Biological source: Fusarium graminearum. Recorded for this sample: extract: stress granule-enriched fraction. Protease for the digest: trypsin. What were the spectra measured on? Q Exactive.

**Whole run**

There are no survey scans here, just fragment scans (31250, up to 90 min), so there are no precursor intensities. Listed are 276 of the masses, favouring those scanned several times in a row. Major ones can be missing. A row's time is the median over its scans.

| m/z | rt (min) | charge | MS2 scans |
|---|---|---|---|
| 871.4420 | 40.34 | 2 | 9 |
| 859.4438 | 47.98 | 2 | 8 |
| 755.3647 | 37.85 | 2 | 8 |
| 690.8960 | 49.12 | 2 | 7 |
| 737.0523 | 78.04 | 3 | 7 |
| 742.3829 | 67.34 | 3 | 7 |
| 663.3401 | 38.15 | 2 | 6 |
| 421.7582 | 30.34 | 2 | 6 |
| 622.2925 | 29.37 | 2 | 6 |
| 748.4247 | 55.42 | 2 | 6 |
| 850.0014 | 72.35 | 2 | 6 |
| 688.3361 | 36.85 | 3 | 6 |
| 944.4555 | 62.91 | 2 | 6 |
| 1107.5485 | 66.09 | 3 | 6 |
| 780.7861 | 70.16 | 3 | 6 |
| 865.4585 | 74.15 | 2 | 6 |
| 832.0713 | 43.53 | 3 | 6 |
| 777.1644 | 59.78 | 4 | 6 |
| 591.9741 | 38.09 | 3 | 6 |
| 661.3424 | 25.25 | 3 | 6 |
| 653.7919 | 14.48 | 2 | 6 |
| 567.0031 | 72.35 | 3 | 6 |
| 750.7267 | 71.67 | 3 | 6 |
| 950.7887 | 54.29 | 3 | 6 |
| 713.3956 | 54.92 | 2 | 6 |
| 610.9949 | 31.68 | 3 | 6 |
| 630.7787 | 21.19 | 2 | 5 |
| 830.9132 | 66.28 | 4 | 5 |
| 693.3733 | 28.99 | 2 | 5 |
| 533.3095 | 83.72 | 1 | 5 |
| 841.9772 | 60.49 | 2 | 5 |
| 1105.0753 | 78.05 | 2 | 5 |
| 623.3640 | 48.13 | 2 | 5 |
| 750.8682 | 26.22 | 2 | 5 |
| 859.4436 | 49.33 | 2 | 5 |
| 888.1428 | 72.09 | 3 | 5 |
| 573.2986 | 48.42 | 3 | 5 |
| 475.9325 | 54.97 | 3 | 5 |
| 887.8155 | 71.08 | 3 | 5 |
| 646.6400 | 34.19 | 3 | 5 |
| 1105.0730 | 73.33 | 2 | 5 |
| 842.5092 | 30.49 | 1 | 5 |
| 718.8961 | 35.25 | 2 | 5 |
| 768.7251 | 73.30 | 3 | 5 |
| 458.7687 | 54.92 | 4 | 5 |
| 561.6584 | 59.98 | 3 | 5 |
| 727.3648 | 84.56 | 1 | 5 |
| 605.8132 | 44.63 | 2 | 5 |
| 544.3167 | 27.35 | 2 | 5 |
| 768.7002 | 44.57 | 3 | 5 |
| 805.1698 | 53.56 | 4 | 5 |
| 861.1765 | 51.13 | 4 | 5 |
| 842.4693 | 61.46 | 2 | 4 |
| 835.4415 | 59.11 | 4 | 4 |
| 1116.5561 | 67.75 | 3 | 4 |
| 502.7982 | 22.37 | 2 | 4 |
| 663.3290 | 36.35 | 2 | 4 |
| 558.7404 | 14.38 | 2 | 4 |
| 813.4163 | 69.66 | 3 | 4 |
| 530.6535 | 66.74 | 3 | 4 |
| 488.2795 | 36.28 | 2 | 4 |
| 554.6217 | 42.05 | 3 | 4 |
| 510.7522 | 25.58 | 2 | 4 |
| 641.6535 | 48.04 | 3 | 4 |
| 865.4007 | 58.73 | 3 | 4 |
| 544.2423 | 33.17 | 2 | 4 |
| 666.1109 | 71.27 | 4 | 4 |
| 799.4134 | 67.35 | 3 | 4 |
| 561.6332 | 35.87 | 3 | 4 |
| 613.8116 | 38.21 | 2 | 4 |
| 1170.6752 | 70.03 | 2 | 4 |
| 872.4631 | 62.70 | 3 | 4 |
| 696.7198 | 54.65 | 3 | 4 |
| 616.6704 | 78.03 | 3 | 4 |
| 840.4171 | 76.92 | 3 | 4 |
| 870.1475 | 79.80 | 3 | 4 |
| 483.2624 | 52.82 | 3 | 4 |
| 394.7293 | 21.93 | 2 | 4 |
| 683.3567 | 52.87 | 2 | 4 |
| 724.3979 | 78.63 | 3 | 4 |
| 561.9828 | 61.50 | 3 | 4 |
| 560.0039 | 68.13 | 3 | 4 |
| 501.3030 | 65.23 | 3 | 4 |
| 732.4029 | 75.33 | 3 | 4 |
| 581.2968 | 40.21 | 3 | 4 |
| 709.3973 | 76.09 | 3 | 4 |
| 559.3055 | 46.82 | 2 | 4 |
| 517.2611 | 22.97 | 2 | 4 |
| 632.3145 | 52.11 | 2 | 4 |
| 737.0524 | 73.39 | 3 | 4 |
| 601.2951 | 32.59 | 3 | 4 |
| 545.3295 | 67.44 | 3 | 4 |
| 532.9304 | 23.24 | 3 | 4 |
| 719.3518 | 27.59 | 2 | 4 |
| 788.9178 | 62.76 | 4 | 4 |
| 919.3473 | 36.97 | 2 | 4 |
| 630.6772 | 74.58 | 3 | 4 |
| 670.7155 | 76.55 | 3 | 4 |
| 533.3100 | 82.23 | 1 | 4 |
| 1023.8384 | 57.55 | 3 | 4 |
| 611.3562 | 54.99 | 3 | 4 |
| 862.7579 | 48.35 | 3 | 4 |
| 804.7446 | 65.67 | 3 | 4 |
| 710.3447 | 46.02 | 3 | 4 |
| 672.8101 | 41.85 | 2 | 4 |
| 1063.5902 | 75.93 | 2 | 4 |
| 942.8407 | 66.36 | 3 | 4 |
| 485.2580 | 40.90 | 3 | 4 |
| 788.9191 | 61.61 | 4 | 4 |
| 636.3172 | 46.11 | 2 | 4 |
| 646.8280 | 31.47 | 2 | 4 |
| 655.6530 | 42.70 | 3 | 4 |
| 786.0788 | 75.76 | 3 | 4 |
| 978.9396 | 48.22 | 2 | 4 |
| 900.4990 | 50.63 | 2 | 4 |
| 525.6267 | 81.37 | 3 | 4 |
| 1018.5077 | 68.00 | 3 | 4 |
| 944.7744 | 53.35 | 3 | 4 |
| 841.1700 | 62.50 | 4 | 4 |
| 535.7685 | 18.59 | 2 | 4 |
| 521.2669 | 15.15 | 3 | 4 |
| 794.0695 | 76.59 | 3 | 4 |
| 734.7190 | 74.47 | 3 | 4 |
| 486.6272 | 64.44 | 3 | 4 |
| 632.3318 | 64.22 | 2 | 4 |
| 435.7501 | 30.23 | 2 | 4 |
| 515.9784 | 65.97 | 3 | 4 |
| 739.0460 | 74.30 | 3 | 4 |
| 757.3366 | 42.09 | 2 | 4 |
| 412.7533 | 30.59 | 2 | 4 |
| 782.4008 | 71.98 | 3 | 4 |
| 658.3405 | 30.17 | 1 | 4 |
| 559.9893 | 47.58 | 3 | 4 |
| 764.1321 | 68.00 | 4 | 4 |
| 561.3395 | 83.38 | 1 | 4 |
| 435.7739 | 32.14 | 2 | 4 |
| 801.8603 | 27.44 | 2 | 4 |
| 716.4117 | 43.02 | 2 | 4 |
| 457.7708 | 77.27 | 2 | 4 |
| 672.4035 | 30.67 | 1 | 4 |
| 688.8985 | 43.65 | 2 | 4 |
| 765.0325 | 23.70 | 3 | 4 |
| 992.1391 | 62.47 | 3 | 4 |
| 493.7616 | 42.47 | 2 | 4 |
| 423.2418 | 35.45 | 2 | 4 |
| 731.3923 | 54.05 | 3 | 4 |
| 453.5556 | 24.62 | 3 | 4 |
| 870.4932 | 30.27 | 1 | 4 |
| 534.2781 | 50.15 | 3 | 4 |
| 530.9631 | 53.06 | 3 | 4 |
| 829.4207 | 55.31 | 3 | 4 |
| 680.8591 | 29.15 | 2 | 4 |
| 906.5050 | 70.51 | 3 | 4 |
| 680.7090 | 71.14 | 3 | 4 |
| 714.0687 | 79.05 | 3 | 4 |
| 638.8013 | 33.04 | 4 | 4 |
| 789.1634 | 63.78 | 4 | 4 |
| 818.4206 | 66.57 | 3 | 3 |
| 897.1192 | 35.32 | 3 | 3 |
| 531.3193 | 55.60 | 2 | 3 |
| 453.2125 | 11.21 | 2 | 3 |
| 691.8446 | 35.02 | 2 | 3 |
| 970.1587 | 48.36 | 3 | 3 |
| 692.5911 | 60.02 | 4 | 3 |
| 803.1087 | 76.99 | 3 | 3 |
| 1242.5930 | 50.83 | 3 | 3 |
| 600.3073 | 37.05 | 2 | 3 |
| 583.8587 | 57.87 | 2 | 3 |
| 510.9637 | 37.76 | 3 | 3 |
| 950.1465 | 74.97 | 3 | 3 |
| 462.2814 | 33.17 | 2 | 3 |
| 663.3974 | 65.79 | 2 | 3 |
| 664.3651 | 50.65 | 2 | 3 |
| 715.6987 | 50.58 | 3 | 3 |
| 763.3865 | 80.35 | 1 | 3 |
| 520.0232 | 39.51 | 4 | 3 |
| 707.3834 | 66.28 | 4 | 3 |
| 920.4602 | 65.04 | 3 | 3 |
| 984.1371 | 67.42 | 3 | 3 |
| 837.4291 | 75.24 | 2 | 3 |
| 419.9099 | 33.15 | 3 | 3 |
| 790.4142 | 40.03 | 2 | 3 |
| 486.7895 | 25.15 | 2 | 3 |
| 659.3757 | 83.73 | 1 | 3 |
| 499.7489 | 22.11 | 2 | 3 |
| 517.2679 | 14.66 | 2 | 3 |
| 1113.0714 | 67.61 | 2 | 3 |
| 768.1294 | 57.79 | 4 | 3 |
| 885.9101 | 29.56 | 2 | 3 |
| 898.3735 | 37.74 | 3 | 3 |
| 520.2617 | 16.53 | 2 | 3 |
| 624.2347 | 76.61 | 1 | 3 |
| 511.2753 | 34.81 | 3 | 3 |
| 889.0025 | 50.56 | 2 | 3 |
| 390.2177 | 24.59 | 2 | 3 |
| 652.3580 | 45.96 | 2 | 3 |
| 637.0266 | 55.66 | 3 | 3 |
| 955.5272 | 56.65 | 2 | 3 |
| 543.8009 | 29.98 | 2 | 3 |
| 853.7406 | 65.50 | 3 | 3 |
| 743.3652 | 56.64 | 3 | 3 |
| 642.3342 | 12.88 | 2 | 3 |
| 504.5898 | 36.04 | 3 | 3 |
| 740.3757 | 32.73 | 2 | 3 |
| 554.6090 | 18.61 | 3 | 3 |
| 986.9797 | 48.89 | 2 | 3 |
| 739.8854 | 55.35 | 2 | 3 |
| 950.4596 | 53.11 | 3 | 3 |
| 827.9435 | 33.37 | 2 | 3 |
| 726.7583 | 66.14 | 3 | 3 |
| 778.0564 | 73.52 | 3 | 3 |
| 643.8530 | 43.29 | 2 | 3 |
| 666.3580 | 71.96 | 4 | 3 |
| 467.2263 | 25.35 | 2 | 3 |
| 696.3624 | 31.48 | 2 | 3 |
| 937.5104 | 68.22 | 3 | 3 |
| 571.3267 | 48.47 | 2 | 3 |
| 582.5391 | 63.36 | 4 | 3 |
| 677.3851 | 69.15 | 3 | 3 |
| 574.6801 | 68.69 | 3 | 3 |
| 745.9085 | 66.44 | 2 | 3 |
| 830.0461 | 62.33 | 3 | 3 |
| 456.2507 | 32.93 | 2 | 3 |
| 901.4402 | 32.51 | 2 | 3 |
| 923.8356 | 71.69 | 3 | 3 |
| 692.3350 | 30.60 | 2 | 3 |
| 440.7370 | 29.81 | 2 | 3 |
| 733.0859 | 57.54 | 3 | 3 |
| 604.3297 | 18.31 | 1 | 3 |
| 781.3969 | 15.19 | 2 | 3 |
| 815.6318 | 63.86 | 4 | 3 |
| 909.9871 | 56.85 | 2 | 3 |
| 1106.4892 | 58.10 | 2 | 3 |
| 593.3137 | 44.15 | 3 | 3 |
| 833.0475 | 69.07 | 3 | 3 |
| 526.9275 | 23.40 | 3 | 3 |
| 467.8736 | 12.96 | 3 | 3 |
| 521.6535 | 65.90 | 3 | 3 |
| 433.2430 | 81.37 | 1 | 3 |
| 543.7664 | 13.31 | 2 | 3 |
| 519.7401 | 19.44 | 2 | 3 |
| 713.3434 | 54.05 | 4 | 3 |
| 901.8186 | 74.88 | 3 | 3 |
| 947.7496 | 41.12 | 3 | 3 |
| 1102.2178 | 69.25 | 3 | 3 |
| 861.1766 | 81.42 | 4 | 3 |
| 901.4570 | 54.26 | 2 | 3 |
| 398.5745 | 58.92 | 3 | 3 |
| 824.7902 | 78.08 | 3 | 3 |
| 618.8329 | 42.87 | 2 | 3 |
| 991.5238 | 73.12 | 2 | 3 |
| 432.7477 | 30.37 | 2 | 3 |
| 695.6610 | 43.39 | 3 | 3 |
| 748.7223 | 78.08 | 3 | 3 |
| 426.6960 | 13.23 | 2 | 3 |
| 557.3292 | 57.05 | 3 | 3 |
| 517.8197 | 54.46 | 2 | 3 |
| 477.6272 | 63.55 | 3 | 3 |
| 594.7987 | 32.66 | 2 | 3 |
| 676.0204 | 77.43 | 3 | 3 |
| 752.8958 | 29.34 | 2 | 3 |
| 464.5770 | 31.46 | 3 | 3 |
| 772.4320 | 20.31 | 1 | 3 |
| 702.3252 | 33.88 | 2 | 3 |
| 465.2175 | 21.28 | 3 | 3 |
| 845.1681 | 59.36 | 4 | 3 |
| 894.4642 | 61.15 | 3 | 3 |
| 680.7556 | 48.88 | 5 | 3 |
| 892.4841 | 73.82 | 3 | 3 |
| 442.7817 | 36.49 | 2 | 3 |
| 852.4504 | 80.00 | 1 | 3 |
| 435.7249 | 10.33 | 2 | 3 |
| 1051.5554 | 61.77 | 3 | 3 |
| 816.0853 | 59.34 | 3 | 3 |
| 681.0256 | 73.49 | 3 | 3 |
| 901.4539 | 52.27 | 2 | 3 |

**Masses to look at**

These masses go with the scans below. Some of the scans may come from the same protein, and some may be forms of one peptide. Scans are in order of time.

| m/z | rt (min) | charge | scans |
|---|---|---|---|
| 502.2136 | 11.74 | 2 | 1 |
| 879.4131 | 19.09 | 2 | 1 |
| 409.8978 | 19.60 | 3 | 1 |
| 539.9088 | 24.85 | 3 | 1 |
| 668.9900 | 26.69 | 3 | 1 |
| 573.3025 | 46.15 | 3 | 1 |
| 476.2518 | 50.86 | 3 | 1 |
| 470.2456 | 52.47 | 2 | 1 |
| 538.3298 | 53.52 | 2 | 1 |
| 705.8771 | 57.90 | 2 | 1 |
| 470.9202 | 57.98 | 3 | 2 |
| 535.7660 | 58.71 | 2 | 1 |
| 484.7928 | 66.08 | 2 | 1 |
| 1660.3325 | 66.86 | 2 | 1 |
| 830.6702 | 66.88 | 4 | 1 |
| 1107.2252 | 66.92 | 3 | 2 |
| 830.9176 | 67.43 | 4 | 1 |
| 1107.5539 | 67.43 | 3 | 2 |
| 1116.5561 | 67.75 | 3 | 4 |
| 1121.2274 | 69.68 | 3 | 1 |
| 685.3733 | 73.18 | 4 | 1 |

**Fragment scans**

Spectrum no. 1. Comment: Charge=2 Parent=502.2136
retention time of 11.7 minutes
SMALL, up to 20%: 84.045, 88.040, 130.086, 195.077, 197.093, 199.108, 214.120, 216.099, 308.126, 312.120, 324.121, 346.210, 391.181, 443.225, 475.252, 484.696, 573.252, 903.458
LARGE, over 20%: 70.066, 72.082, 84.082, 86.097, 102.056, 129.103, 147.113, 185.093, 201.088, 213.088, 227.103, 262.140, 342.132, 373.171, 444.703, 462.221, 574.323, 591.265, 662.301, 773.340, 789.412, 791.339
Proposed sequence: DPEAEAEDK
ID confidence: 99%
Close rivals: nothing close
Interpreted peaks:
- 70.066: immonium P
- 185.093: a2
- 662.301: y6
- 262.140: y2
- 129.103: y1-H2O
- 213.088: b2
- 444.703: y8++
- 102.056: immonium E
- 462.221: y4
- 147.113: y1
- 791.339: y7
- 342.132: b3
- 591.265: y5
- 84.082: immonium K-NH3
- 201.088: int EA
- 773.340: y7-H2O
- 227.103: int PE
- 373.171: y3-H2O
- 199.108: int PE-CO
- 130.086: y1-NH3
- 88.040: a1
- 391.181: y3
- 84.045: immonium E-H2O
- 195.077: b2-H2O
- 573.252: y5-H2O
- 324.121: b3-H2O
Likely interfering peptide: VNSQVEAGAK (2+, m/z 501.76): b2 214.120, y4 346.210, y5 475.252, y6 574.323, y8 789.412, y9 903.458

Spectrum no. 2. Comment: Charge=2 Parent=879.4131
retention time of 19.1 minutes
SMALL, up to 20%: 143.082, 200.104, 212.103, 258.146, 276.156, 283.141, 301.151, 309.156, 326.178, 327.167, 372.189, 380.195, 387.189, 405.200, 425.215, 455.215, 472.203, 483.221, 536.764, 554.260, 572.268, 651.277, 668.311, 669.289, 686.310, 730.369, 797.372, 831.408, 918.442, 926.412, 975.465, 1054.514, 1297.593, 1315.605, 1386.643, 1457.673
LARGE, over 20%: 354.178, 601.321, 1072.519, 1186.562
Proposed sequence: AAGTAAENPGSTEPVEEK
ID confidence: 99%
Close rivals: nothing close
Interpreted peaks:
- 1072.519: y10
- 601.321: y5
- 1186.562: y11
- 354.178: b5-H2O
- 1386.643: y13
- 283.141: b4-H2O
- 1315.605: y12
- 301.151: b4
- 425.215: b6-H2O
- 975.465: y9
- 918.442: y8
- 831.408: y7
- 212.103: int NP
- 554.260: b7-H2O
- 372.189: b5
- 405.200: y3
- 1457.673: y14
- 143.082: b2
- 730.369: y6
- 472.203: int PGSTE
- 1054.514: y10-H2O
- 455.215: int EPVE
- 387.189: y3-H2O
- 276.156: y2
- 572.268: b7
- 686.310: b8
- 200.104: b3
- 536.764: y10++
- 258.146: y2-H2O
- 669.289: b8-NH3
- 1297.593: y12-H2O

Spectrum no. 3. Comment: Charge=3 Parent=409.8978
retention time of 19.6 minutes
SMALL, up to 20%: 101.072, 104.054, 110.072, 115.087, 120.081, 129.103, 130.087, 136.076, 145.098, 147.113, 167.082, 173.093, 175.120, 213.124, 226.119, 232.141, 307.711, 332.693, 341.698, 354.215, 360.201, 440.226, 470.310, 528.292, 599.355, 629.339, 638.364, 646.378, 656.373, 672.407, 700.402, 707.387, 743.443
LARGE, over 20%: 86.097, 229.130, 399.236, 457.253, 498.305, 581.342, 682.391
Proposed sequence: RLEVTTAPQGR
ID confidence: 99%
Close rivals: nothing close
Interpreted peaks:
- 457.253: y4
- 399.236: b3
- 229.130: y4++
- 682.391: b6-H2O
- 86.097: immonium L/I
- 498.305: b4
- 581.342: b5-H2O
- 145.098: int TA-CO
- 360.201: y3
- 700.402: b6
- 175.120: y1
- 528.292: y5
- 629.339: y6
- 440.226: y4-NH3
- 226.119: int PQ
- 232.141: y2
- 470.310: a4
- 672.407: a6
- 173.093: int TA
- 101.072: immonium Q
- 599.355: b5
- 341.698: b6-H2O++

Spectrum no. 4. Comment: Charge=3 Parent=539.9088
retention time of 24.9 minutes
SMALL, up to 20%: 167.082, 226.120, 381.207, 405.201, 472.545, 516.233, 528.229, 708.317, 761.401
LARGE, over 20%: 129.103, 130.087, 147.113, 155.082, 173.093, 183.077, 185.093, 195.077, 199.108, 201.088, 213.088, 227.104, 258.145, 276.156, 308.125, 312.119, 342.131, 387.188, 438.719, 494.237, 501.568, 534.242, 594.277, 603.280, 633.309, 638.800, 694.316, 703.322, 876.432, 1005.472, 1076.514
Against scan 1, the neutral mass is about 614.29 Da heavier. Shared peaks include scan 1's b2, b3 and y1. Shifted by that mass: that scan's y2 to 876.432 (y7 here), y3 to 1005.472 (y8 here), y4 to 1076.514 (y9 here).
Proposed sequence: DPEAEAEDKVEEEK
ID confidence: 99%
Close rivals: nothing close
Interpreted peaks:
- 185.093: a2
- 129.103: y1-H2O
- 633.309: y5
- 258.145: y2-H2O
- 638.800: y11++
- 201.088: int EA
- 213.088: b2
- 276.156: y2
- 147.113: y1
- 501.568: y13+++
- 694.316: y12-H2O++
- 342.131: b3
- 534.242: y4
- 1076.514: y9
- 173.093: int EA-CO
- 703.322: y12++
- 876.432: y7
- 594.277: y10-H2O++
- 130.087: y1-NH3
- 227.104: int PE
- 1005.472: y8
- 195.077: b2-H2O
- 199.108: int PE-CO
- 438.719: y7++
- 387.188: y3-H2O
- 603.280: y10++
- 183.077: int EA-H2O
- 494.237: y8-H2O++
- 761.401: y6
- 405.201: y3
- 381.207: y6++
- 516.233: y4-H2O

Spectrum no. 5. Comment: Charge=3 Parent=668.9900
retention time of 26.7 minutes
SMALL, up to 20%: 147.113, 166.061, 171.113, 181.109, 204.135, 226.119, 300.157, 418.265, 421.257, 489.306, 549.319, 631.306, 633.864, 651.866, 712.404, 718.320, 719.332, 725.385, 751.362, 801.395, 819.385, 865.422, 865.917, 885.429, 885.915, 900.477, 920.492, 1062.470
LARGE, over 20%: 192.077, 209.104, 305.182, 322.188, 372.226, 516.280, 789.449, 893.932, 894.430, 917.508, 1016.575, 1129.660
Proposed sequence: no peptide assigned

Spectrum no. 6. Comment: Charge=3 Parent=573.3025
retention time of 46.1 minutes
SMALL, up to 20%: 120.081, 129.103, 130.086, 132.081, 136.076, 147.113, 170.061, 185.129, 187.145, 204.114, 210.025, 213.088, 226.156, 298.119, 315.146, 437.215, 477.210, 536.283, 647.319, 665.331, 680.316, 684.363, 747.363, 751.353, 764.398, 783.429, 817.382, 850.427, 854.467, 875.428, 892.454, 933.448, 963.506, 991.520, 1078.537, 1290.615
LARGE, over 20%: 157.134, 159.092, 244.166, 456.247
Proposed sequence: AIWQVEHAVLDPDPK
ID confidence: 99%
Close rivals: nothing close
Interpreted peaks:
- 244.166: y2
- 157.134: a2
- 159.092: immonium W
- 456.247: y4
- 226.156: y2-H2O
- 129.103: y1-H2O
- 147.113: y1
- 315.146: int WQ
- 185.129: b2
- 213.088: int DP
- 437.215: int VEHA
- 783.429: y7
- 684.363: y6
- 854.467: y8
- 130.086: y1-NH3
- 991.520: y9

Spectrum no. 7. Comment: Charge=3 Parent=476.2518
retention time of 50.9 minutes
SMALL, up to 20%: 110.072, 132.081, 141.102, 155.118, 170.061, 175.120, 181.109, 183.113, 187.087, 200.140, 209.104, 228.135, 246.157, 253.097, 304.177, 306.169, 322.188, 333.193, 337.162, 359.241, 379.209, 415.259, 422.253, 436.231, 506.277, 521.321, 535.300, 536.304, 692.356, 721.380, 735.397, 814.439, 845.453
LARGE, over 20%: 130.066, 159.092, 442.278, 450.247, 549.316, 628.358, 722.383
Proposed sequence: HAIGAVWWM[Oxidation]LAR
ID confidence: 99%
Close rivals: nothing close
Interpreted peaks:
- 159.092: immonium W
- 628.358: y5-CH4SO
- 450.247: b5
- 442.278: y4-CH4SO
- 549.316: b6
- 209.104: b2
- 110.072: immonium H
- 506.277: y4
- 692.356: y5
- 175.120: y1
- 359.241: y3
- 814.439: y6-CH4SO
- 521.321: a6
- 422.253: a5
- 181.109: a2
- 246.157: y2
- 735.397: b7
- 379.209: b4
- 304.177: b3-H2O
- 322.188: b3
- 228.135: int GAV

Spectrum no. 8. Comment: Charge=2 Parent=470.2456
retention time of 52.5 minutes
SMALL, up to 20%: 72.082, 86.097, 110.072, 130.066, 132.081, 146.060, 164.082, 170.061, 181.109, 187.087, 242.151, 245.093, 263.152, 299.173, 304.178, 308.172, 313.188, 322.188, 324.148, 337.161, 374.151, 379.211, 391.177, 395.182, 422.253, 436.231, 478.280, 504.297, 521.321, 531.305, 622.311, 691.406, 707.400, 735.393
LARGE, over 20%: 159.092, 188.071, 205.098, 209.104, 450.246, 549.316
Against scan 7, the neutral mass is about 487.26 Da lighter. Shared peaks include scan 7's b2, b3, b4, b5, b6 and b7. Shifted by that mass: scan 7's y5 to 205.098 (y1 here).
Proposed sequence: HAIGAVWW
ID confidence: 99%
Close rivals: nothing close
Interpreted peaks:
- 159.092: immonium W
- 205.098: y1
- 549.316: b6
- 209.104: b2
- 450.246: b5
- 110.072: immonium H
- 521.321: a6
- 187.087: y1-H2O
- 322.188: b3
- 304.178: b3-H2O
- 181.109: a2
- 72.082: immonium V
- 422.253: a5
- 391.177: y2
- 379.211: b4
- 707.400: a7
- 86.097: immonium L/I
- 735.393: b7
- 531.305: b6-H2O
- 313.188: int AIGA
- 242.151: int AIG

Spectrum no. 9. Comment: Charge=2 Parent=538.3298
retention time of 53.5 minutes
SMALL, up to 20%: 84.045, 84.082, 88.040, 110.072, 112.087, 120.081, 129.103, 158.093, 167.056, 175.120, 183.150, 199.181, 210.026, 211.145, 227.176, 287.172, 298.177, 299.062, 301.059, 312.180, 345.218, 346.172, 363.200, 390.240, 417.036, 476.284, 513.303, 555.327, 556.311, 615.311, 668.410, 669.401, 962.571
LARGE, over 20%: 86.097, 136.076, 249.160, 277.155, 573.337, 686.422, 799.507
Proposed sequence: LYLLPLSTR
ID confidence: 99%
Close rivals: nothing close
Interpreted peaks:
- 573.337: y5
- 277.155: b2
- 249.160: a2
- 86.097: immonium L/I
- 799.507: y7
- 136.076: immonium Y
- 686.422: y6
- 390.240: b3
- 287.172: y5++
- 175.120: y1
- 556.311: y5-NH3
- 962.571: y8
- 183.150: int LP-CO
- 199.181: int LL-CO
- 363.200: y3
- 211.145: int LP
- 476.284: y4
- 346.172: y3-NH3
- 227.176: int LL
- 555.327: y5-H2O
- 298.177: int PLS
- 158.093: y1-NH3
- 669.401: y6-NH3
- 112.087: immonium R-NH3
- 668.410: y6-H2O

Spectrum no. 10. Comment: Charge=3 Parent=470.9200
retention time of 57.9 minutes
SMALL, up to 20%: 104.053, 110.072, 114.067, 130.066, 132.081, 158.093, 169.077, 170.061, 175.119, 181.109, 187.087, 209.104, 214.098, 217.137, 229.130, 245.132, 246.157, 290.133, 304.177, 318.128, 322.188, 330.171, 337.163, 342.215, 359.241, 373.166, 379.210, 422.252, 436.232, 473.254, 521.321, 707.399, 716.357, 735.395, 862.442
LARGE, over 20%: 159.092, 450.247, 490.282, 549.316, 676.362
Compared with scan 7, this peptide measures about 16.00 Da lighter. The peaks in common include scan 7's b3, b4, b5, b6, b7, y1, y2 and y3. Shifted by that mass: that scan's y4 to 490.282, y5 to 676.362.
Proposed sequence: HAIGAVWWMLAR
ID confidence: 99%
Close rivals: nothing close
Interpreted peaks:
- 159.092: immonium W
- 490.282: y4
- 676.362: y5
- 549.316: b6
- 450.247: b5
- 359.241: y3
- 209.104: b2
- 175.119: y1
- 110.072: immonium H
- 521.321: a6
- 862.442: y6
- 735.395: b7
- 246.157: y2
- 229.130: y2-NH3
- 422.252: a5
- 181.109: a2
- 304.177: b3-H2O
- 330.171: y5-NH3++
- 322.188: b3
- 379.210: b4
- 217.137: int ML-CO
- 342.215: y3-NH3
- 318.128: int WM
- 290.133: int WM-CO
- 158.093: y1-NH3
- 707.399: a7
- 104.053: immonium M
- 245.132: int ML
- 373.166: int WW
- 473.254: y4-NH3

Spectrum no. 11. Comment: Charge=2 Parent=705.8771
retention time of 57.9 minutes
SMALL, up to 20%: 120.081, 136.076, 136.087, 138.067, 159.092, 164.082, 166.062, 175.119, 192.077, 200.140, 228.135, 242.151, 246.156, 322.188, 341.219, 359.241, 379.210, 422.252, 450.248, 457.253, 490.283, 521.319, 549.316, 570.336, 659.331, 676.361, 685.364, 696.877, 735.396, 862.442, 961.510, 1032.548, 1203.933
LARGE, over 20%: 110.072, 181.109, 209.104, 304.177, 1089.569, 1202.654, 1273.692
The same neutral mass as scan 10, at another charge and at about the same time. Recurring here: that scan's b6, b7, y1, y2, y3, y4, y5 and y6.
Proposed sequence: HAIGAVWWMLAR
ID confidence: 99%
Close rivals: nothing close
Interpreted peaks:
- 209.104: b2
- 110.072: immonium H
- 1202.654: y10
- 1089.569: y9
- 181.109: a2
- 304.177: b3-H2O
- 1273.692: y11
- 862.442: y6
- 322.188: b3
- 175.119: y1
- 961.510: y7
- 1032.548: y8
- 159.092: immonium W
- 696.877: prec-H2O++
- 676.361: y5
- 450.248: b5
- 549.316: b6
- 490.283: y4
- 228.135: int GAV
- 735.396: b7
- 379.210: b4
- 242.151: int AIG
- 521.319: a6
- 246.156: y2
- 359.241: y3
- 422.252: a5
- 659.331: y5-NH3
- 341.219: int IGAV

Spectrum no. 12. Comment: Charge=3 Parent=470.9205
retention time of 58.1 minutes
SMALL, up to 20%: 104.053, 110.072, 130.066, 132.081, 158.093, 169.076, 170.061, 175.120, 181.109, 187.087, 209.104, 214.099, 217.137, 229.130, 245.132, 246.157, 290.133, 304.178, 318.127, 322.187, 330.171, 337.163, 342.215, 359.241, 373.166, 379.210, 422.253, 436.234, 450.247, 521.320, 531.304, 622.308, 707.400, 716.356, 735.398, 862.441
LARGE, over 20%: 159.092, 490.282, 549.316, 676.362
The same neutral mass as scan 11, at another charge and at about the same time. Shared peaks include scan 11's b6, b7, y1, y2, y3, y4, y5 and y6.
Proposed sequence: HAIGAVWWMLAR
ID confidence: 99%
Close rivals: nothing close
Interpreted peaks:
- 159.092: immonium W
- 490.282: y4
- 676.362: y5
- 549.316: b6
- 450.247: b5
- 359.241: y3
- 209.104: b2
- 175.120: y1
- 110.072: immonium H
- 521.320: a6
- 862.441: y6
- 246.157: y2
- 735.398: b7
- 181.109: a2
- 422.253: a5
- 330.171: y5-NH3++
- 304.178: b3-H2O
- 229.130: y2-NH3
- 379.210: b4
- 217.137: int ML-CO
- 342.215: y3-NH3
- 322.187: b3
- 318.127: int WM
- 158.093: y1-NH3
- 707.400: a7
- 290.133: int WM-CO
- 245.132: int ML
- 104.053: immonium M
- 373.166: int WW
- 531.304: b6-H2O

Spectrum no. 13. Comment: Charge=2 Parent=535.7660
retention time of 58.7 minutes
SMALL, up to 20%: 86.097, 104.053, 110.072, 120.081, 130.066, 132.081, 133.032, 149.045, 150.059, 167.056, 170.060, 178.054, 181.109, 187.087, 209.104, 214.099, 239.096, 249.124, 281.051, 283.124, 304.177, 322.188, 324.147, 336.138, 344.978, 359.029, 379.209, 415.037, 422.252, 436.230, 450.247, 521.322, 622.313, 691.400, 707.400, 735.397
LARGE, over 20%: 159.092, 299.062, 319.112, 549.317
Relative to scan 8, the neutral mass is about 131.04 Da heavier. Shared peaks include scan 8's b2, b3, b4, b5, b6 and b7. Shifted by that mass: that scan's y1 to 336.138 (y2 here).
Proposed sequence: HAIGAVWWM
ID confidence: 99%
Close rivals: nothing close
Interpreted peaks:
- 159.092: immonium W
- 549.317: b6
- 450.247: b5
- 150.059: y1
- 735.397: b7
- 209.104: b2
- 110.072: immonium H
- 521.322: a6
- 707.400: a7
- 86.097: immonium L/I
- 336.138: y2
- 104.053: immonium M
- 322.188: b3
- 422.252: a5
- 304.177: b3-H2O
- 181.109: a2
- 379.209: b4

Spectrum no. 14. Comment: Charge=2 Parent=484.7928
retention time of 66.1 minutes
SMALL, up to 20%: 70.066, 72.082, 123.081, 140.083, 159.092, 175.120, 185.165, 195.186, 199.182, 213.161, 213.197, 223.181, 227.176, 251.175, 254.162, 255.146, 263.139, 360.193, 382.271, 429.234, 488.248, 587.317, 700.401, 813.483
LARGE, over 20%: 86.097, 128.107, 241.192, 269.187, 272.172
Proposed sequence: [Acetyl]-LIIVTDPR
ID confidence: 90%
Close rivals: nothing close
Interpreted peaks:
- 272.172: y2
- 128.107: a1
- 241.192: a2
- 86.097: immonium L/I
- 269.187: b2
- 700.401: y6
- 175.120: y1
- 70.066: immonium P
- 587.317: y5
- 382.271: b3
- 255.146: y2-NH3
- 185.165: int IV-CO
- 213.161: int IV
- 199.182: int II-CO
- 251.175: b2-H2O
- 227.176: int II
- 488.248: y4
- 72.082: immonium V
- 254.162: y2-H2O
- 813.483: y7
- 429.234: int IVTD

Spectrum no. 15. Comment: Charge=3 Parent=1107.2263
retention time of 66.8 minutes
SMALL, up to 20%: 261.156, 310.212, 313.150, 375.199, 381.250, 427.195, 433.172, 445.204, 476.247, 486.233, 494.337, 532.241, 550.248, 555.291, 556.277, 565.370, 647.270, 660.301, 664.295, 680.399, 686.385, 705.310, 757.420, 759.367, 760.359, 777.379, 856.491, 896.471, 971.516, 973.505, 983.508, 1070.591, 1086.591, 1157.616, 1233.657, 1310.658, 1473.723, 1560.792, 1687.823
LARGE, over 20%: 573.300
Proposed sequence: EASYVNIPVIALADTDSPTEYVDVAIPTNNK
ID confidence: 99%
Close rivals: nothing close
Interpreted peaks:
- 573.300: y5
- 777.379: b7
- 686.385: y6
- 757.420: y7
- 759.367: b7-H2O
- 760.359: b7-NH3
- 556.277: y5-NH3
- 971.516: y9
- 555.291: y5-H2O
- 375.199: y3
- 381.250: int PVIA
- 433.172: b4-H2O
- 1560.792: y14
- 664.295: b6
- 705.310: int PTEYVD
- 1070.591: y10
- 532.241: b5-H2O
- 1233.657: y11
- 476.247: y4
- 647.270: b6-NH3
- 494.337: int PVIAL
- 427.195: int PTNN
- 565.370: int PVIALA
- 856.491: y8
- 310.212: int IPV
- 550.248: b5
- 973.505: b9
- 1157.616: b11
- 1086.591: b10
- 261.156: y2
- 313.150: int PTN

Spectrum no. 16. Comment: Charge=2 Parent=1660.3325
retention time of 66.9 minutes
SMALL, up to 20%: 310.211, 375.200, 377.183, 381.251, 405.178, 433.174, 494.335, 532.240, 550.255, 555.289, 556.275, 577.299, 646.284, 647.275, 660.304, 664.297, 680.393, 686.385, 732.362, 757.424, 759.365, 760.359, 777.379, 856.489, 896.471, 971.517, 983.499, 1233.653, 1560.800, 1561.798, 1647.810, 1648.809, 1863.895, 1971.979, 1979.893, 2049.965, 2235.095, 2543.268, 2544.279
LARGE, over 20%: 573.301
The same neutral mass as scan 15, at another charge and at about the same time. The peaks in common include that scan's y3, y5, y6, y7, y8, y9, y11 and y14.
Proposed sequence: EASYVNIPVIALADTDSPTEYVDVAIPTNNK
ID confidence: 90%
Close rivals: nothing close
Interpreted peaks:
- 573.301: y5
- 2544.279: y24 M+1
- 777.379: b7
- 757.424: y7
- 759.365: b7-H2O
- 686.385: y6
- 760.359: b7-NH3
- 433.174: b4-H2O
- 556.275: y5-NH3
- 971.517: y9
- 664.297: b6
- 2543.268: y24
- 532.240: b5-H2O
- 550.255: b5
- 375.200: y3
- 381.251: int PVIA
- 555.289: y5-H2O
- 856.489: y8
- 647.275: b6-NH3
- 646.284: b6-H2O
- 494.335: int PVIAL
- 1561.798: y14 M+1
- 2049.965: y19
- 1648.809: y15 M+1
- 310.211: int IPV
- 377.183: int YVN
- 1863.895: y17
- 1647.810: y15
- 1233.653: y11
- 1560.800: y14

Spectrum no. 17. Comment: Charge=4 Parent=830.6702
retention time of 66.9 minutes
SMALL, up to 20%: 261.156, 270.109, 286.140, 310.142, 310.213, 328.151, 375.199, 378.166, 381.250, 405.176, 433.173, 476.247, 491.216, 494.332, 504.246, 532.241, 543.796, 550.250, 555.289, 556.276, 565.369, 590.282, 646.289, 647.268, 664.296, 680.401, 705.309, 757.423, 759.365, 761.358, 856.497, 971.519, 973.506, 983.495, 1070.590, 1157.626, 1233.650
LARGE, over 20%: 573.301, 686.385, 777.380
The same neutral mass as scan 16, at another charge and at about the same time. The peaks in common include that scan's b7, y3, y5, y6, y7, y8, y9 and y11.
Proposed sequence: EASYVNIPVIALADTDSPTEYVDVAIPTNNK
ID confidence: 99%
Close rivals: nothing close
Interpreted peaks:
- 573.301: y5
- 777.380: b7
- 686.385: y6
- 971.519: y9
- 759.365: b7-H2O
- 757.423: y7
- 973.506: b9
- 556.276: y5-NH3
- 381.250: int PVIA
- 555.289: y5-H2O
- 433.173: b4-H2O
- 1157.626: b11
- 532.241: b5-H2O
- 1070.590: y10
- 705.309: int PTEYVD
- 310.213: int IPV
- 375.199: y3
- 856.497: y8
- 664.296: b6
- 328.151: int PTE
- 476.247: y4
- 494.332: int PVIAL
- 491.216: int PTEY
- 1233.650: y11
- 270.109: b3-H2O
- 550.250: b5
- 378.166: int YVD
- 647.268: b6-NH3
- 646.289: b6-H2O
- 310.142: int PTE-H2O
- 261.156: y2
- 565.369: int PVIALA
- 286.140: int SPT
- 590.282: int PTEYV

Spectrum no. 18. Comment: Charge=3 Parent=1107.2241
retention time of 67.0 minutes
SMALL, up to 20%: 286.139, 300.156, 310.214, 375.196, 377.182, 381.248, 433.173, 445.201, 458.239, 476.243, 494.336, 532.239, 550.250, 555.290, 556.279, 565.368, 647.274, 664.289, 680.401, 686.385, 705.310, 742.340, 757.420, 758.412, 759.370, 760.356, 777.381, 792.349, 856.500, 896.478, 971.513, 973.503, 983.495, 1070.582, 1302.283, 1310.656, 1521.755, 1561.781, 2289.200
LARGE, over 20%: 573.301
Same neutral mass as scan 16, in a different charge state and at about the same time. Shared peaks include that scan's b6, b7, y3, y5, y6, y7, y8 and y9.
Proposed sequence: EASYVNIPVIALADTDSPTEYVDVAIPTNNK
ID confidence: 90%
Close rivals: nothing close
Interpreted peaks:
- 573.301: y5
- 777.381: b7
- 757.420: y7
- 686.385: y6
- 759.370: b7-H2O
- 556.279: y5-NH3
- 971.513: y9
- 555.290: y5-H2O
- 760.356: b7-NH3
- 973.503: b9
- 532.239: b5-H2O
- 433.173: b4-H2O
- 664.289: b6
- 705.310: int PTEYVD
- 647.274: b6-NH3
- 1070.582: y10
- 381.248: int PVIA
- 310.214: int IPV
- 550.250: b5
- 476.243: y4
- 458.239: y4-H2O
- 375.196: y3
- 377.182: int YVN
- 300.156: int LAD
- 565.368: int PVIALA
- 856.500: y8
- 286.139: int SPT
- 494.336: int PVIAL

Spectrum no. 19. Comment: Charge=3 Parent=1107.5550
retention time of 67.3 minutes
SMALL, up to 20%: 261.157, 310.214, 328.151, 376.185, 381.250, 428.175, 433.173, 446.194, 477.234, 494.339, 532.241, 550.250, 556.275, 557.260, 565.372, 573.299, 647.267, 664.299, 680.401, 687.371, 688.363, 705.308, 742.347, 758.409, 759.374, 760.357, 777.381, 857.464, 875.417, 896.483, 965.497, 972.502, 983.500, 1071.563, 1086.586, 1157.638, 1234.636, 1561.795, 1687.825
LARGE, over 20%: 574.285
Against scan 15, the neutral mass is about 0.99 Da heavier. The peaks in common include that scan's b5, b6, b7, b10, b11 and y2. Shifted by that mass: scan 15's y3 to 376.185, y4 to 477.234, y5 to 574.285, y6 to 687.371, y7 to 758.409.
Proposed sequence: EASYVNIPVIALADTDSPTEYVDVAIPTN[Deamidated]NK
ID confidence: 95%
Close rivals: nothing close
Interpreted peaks:
- 574.285: y5
- 777.381: b7
- 759.374: b7-H2O
- 687.371: y6
- 760.357: b7-NH3
- 758.409: y7
- 556.275: y5-H2O
- 261.157: y2
- 972.502: y9
- 557.260: y5-NH3
- 381.250: int PVIA
- 433.173: b4-H2O
- 664.299: b6
- 376.185: y3
- 705.308: int PTEYVD
- 1561.795: y14
- 494.339: int PVIAL
- 647.267: b6-NH3
- 310.214: int IPV
- 477.234: y4
- 1071.563: y10
- 532.241: b5-H2O
- 550.250: b5
- 565.372: int PVIALA
- 1157.638: b11
- 328.151: int PTE
- 1234.636: y11
- 1086.586: b10

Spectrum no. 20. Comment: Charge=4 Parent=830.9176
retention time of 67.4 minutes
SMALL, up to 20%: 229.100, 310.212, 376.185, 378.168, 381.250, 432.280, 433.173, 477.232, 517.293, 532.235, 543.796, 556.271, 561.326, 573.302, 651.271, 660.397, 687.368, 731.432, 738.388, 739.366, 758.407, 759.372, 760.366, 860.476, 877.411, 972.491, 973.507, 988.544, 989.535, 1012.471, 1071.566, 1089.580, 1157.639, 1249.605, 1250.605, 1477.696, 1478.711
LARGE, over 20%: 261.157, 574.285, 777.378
The same neutral mass as scan 19, in a different charge state and at about the same time. Recurring here: that scan's y2, y3, y4, y5, y6, y7, y9 and y10.
Proposed sequence: EASYVNIPVIALADTDSPTEYVDVAIPTN[Deamidated]NK
ID confidence: 85%
Close rivals: something unlisted (15%)
Interpreted peaks:
- 574.285: y5
- 261.157: y2
- 777.378: b7
- 973.507: b9
- 972.491: y9
- 758.407: y7
- 759.372: b7-H2O
- 687.368: y6
- 376.185: y3
- 556.271: y5-H2O
- 378.168: int YVD
- 1071.566: y10
- 381.250: int PVIA
- 433.173: b4-H2O
- 310.212: int IPV
- 1157.639: b11
- 477.232: y4
- 532.235: b5-H2O

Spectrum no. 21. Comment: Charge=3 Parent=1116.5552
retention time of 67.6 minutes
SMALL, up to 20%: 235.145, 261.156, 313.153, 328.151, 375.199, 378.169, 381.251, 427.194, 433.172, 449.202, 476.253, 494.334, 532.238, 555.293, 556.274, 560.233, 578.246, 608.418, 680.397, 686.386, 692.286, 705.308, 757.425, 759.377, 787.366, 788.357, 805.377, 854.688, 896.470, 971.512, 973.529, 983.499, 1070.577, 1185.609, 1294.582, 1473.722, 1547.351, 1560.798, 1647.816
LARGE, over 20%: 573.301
Proposed sequence: EAS[Formyl]YVNIPVIALADTDSPTEYVDVAIPTNNK
ID confidence: 35%
Close rivals: something unlisted (65%)
Interpreted peaks:
- 573.301: y5
- 805.377: b7
- 686.386: y6
- 556.274: y5-NH3
- 757.425: y7
- 555.293: y5-H2O
- 381.251: int PVIA
- 788.357: b7-NH3
- 494.334: int PVIAL
- 971.512: y9
- 375.199: y3
- 692.286: b6
- 578.246: b5
- 787.366: b7-H2O
- 1560.798: y14
- 983.499: b9-H2O
- 1070.577: y10
- 427.194: int PTNN
- 313.153: int PTN
- 261.156: y2
- 705.308: int PTEYVD
- 378.169: int S[Formyl]YV
- 560.233: b5-H2O
- 449.202: int AS[Formyl]YV
- 476.253: y4
- 1647.816: y15
- 1185.609: b11
- 328.151: int PTE

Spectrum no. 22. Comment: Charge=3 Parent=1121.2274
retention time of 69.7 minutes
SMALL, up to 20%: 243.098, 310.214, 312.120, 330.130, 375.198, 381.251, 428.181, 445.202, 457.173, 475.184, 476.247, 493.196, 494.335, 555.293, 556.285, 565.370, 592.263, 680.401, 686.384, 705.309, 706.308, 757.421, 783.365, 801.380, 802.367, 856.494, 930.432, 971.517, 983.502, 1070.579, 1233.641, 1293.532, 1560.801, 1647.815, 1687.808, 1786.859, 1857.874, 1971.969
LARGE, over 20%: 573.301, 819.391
Against scan 15, the neutral mass is about 42.00 Da heavier. The peaks in common include scan 15's y5, y6, y7, y8, y9, y10, y11 and y14. Moved by the same mass: that scan's b5 to 592.263, b6 to 706.308, b7 to 819.391.
Proposed sequence: [Acetyl]-EASYVNIPVIALADTDSPTEYVDVAIPTNNK
ID confidence: 90%
Close rivals: nothing close
Interpreted peaks:
- 573.301: y5
- 819.391: b7
- 475.184: b4-H2O
- 706.308: b6
- 686.384: y6
- 312.120: b3-H2O
- 592.263: b5
- 757.421: y7
- 493.196: b4
- 330.130: b3
- 381.251: int PVIA
- 801.380: b7-H2O
- 375.198: y3
- 971.517: y9
- 494.335: int PVIAL
- 476.247: y4
- 555.293: y5-H2O
- 565.370: int PVIALA
- 1070.579: y10
- 1647.815: y15
- 802.367: b7-NH3
- 856.494: y8
- 243.098: b2
- 1560.801: y14
- 1233.641: y11
- 310.214: int IPV
- 705.309: int PTEYVD

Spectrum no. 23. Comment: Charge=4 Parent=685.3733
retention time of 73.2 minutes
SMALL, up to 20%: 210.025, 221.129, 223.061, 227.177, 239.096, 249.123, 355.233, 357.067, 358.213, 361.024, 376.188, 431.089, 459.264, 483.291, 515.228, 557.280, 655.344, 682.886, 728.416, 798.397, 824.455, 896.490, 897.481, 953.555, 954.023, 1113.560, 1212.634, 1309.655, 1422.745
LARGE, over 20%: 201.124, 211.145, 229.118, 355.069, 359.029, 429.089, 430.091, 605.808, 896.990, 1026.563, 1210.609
Proposed sequence: DIFTPLFLGAQLLVPSKEDIQHEK
ID confidence: 90%
Close rivals: nothing close
Interpreted peaks:
- 201.124: a2
- 1210.609: y10
- 605.808: y10++
- 1026.563: y18++
- 229.118: b2
- 211.145: int PL
- 896.990: y16++ M+1
- 896.490: y16++
- 1309.655: y11
- 221.129: int FT-CO
- 655.344: y11++
- 358.213: int PLF
- 459.264: int IFTP
- 1422.745: y12
- 1113.560: y9
- 557.280: y9++
- 227.177: int LL
- 355.233: int QLL
- 376.188: b3
- 249.123: int FT

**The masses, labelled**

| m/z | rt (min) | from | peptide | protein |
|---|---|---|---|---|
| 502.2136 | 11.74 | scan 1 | DPEAEAEDK | RPS0 |
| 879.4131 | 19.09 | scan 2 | AAGTAAENPGSTEPVEEK | Mitochondrial K+-H+ exchange-related-domain-containing protein (A0A2H3HA41) |
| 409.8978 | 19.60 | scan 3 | RLEVTTAPQGR | Mitochondrial K+-H+ exchange-related-domain-containing protein (A0A2H3HA41) |
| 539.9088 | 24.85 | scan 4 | DPEAEAEDKVEEEK | RPS0 |
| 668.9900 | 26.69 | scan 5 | not assigned | - |
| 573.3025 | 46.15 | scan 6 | AIWQVEHAVLDPDPK | Mitochondrial K+-H+ exchange-related-domain-containing protein (A0A2H3HA41) |
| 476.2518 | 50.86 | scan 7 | HAIGAVWWM[Oxidation]LAR | RPS0 |
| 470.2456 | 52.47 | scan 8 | HAIGAVWW | RPS0 |
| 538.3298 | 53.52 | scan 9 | LYLLPLSTR | Mitochondrial K+-H+ exchange-related-domain-containing protein (A0A2H3HA41) |
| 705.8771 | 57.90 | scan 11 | HAIGAVWWMLAR | RPS0 |
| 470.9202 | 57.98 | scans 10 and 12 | HAIGAVWWMLAR | RPS0 |
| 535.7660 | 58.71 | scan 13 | HAIGAVWWM | RPS0 |
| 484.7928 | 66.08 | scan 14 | [Acetyl]-LIIVTDPR | RPS0 |
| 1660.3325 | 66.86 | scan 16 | EASYVNIPVIALADTDSPTEYVDVAIPTNNK | RPS0 |
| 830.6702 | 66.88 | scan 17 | EASYVNIPVIALADTDSPTEYVDVAIPTNNK | RPS0 |
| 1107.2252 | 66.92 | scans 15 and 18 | EASYVNIPVIALADTDSPTEYVDVAIPTNNK | RPS0 |
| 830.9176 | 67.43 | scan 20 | EASYVNIPVIALADTDSPTEYVDVAIPTN[Deamidated]NK | RPS0 |
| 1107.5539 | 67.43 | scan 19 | EASYVNIPVIALADTDSPTEYVDVAIPTN[Deamidated]NK | RPS0 |
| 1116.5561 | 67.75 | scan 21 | EAS[Formyl]YVNIPVIALADTDSPTEYVDVAIPTNNK (only a guess) | RPS0, if the peptide is right |
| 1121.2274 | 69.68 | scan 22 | [Acetyl]-EASYVNIPVIALADTDSPTEYVDVAIPTNNK | RPS0 |
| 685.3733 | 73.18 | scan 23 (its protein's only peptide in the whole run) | DIFTPLFLGAQLLVPSKEDIQHEK | Alpha-aminoadipate reductase (A0A4E9EA70) (rests on one peptide) |

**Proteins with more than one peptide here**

- Scans 1, 4, 7, 8, 10, 11, 12, 13, 14, 15, 16, 17, 18, 19, 20 and 22: 7 peptides of Small ribosomal subunit protein uS2 (RPS0, A0A2H3HG08, Gibberella zeae). These scans cover residues 123-130, 138-168, 171-182 and 209-222 of its 294 residues. Scan 21 may belong here too.
- Scans 2, 3, 6 and 9: 4 peptides of Mitochondrial K+-H+ exchange-related-domain-containing protein (FUG_LOCUS89329, A0A2H3HA41, Gibberella zeae). These scans cover residues 3-11, 19-29, 236-250 and 257-274 of its 281 residues.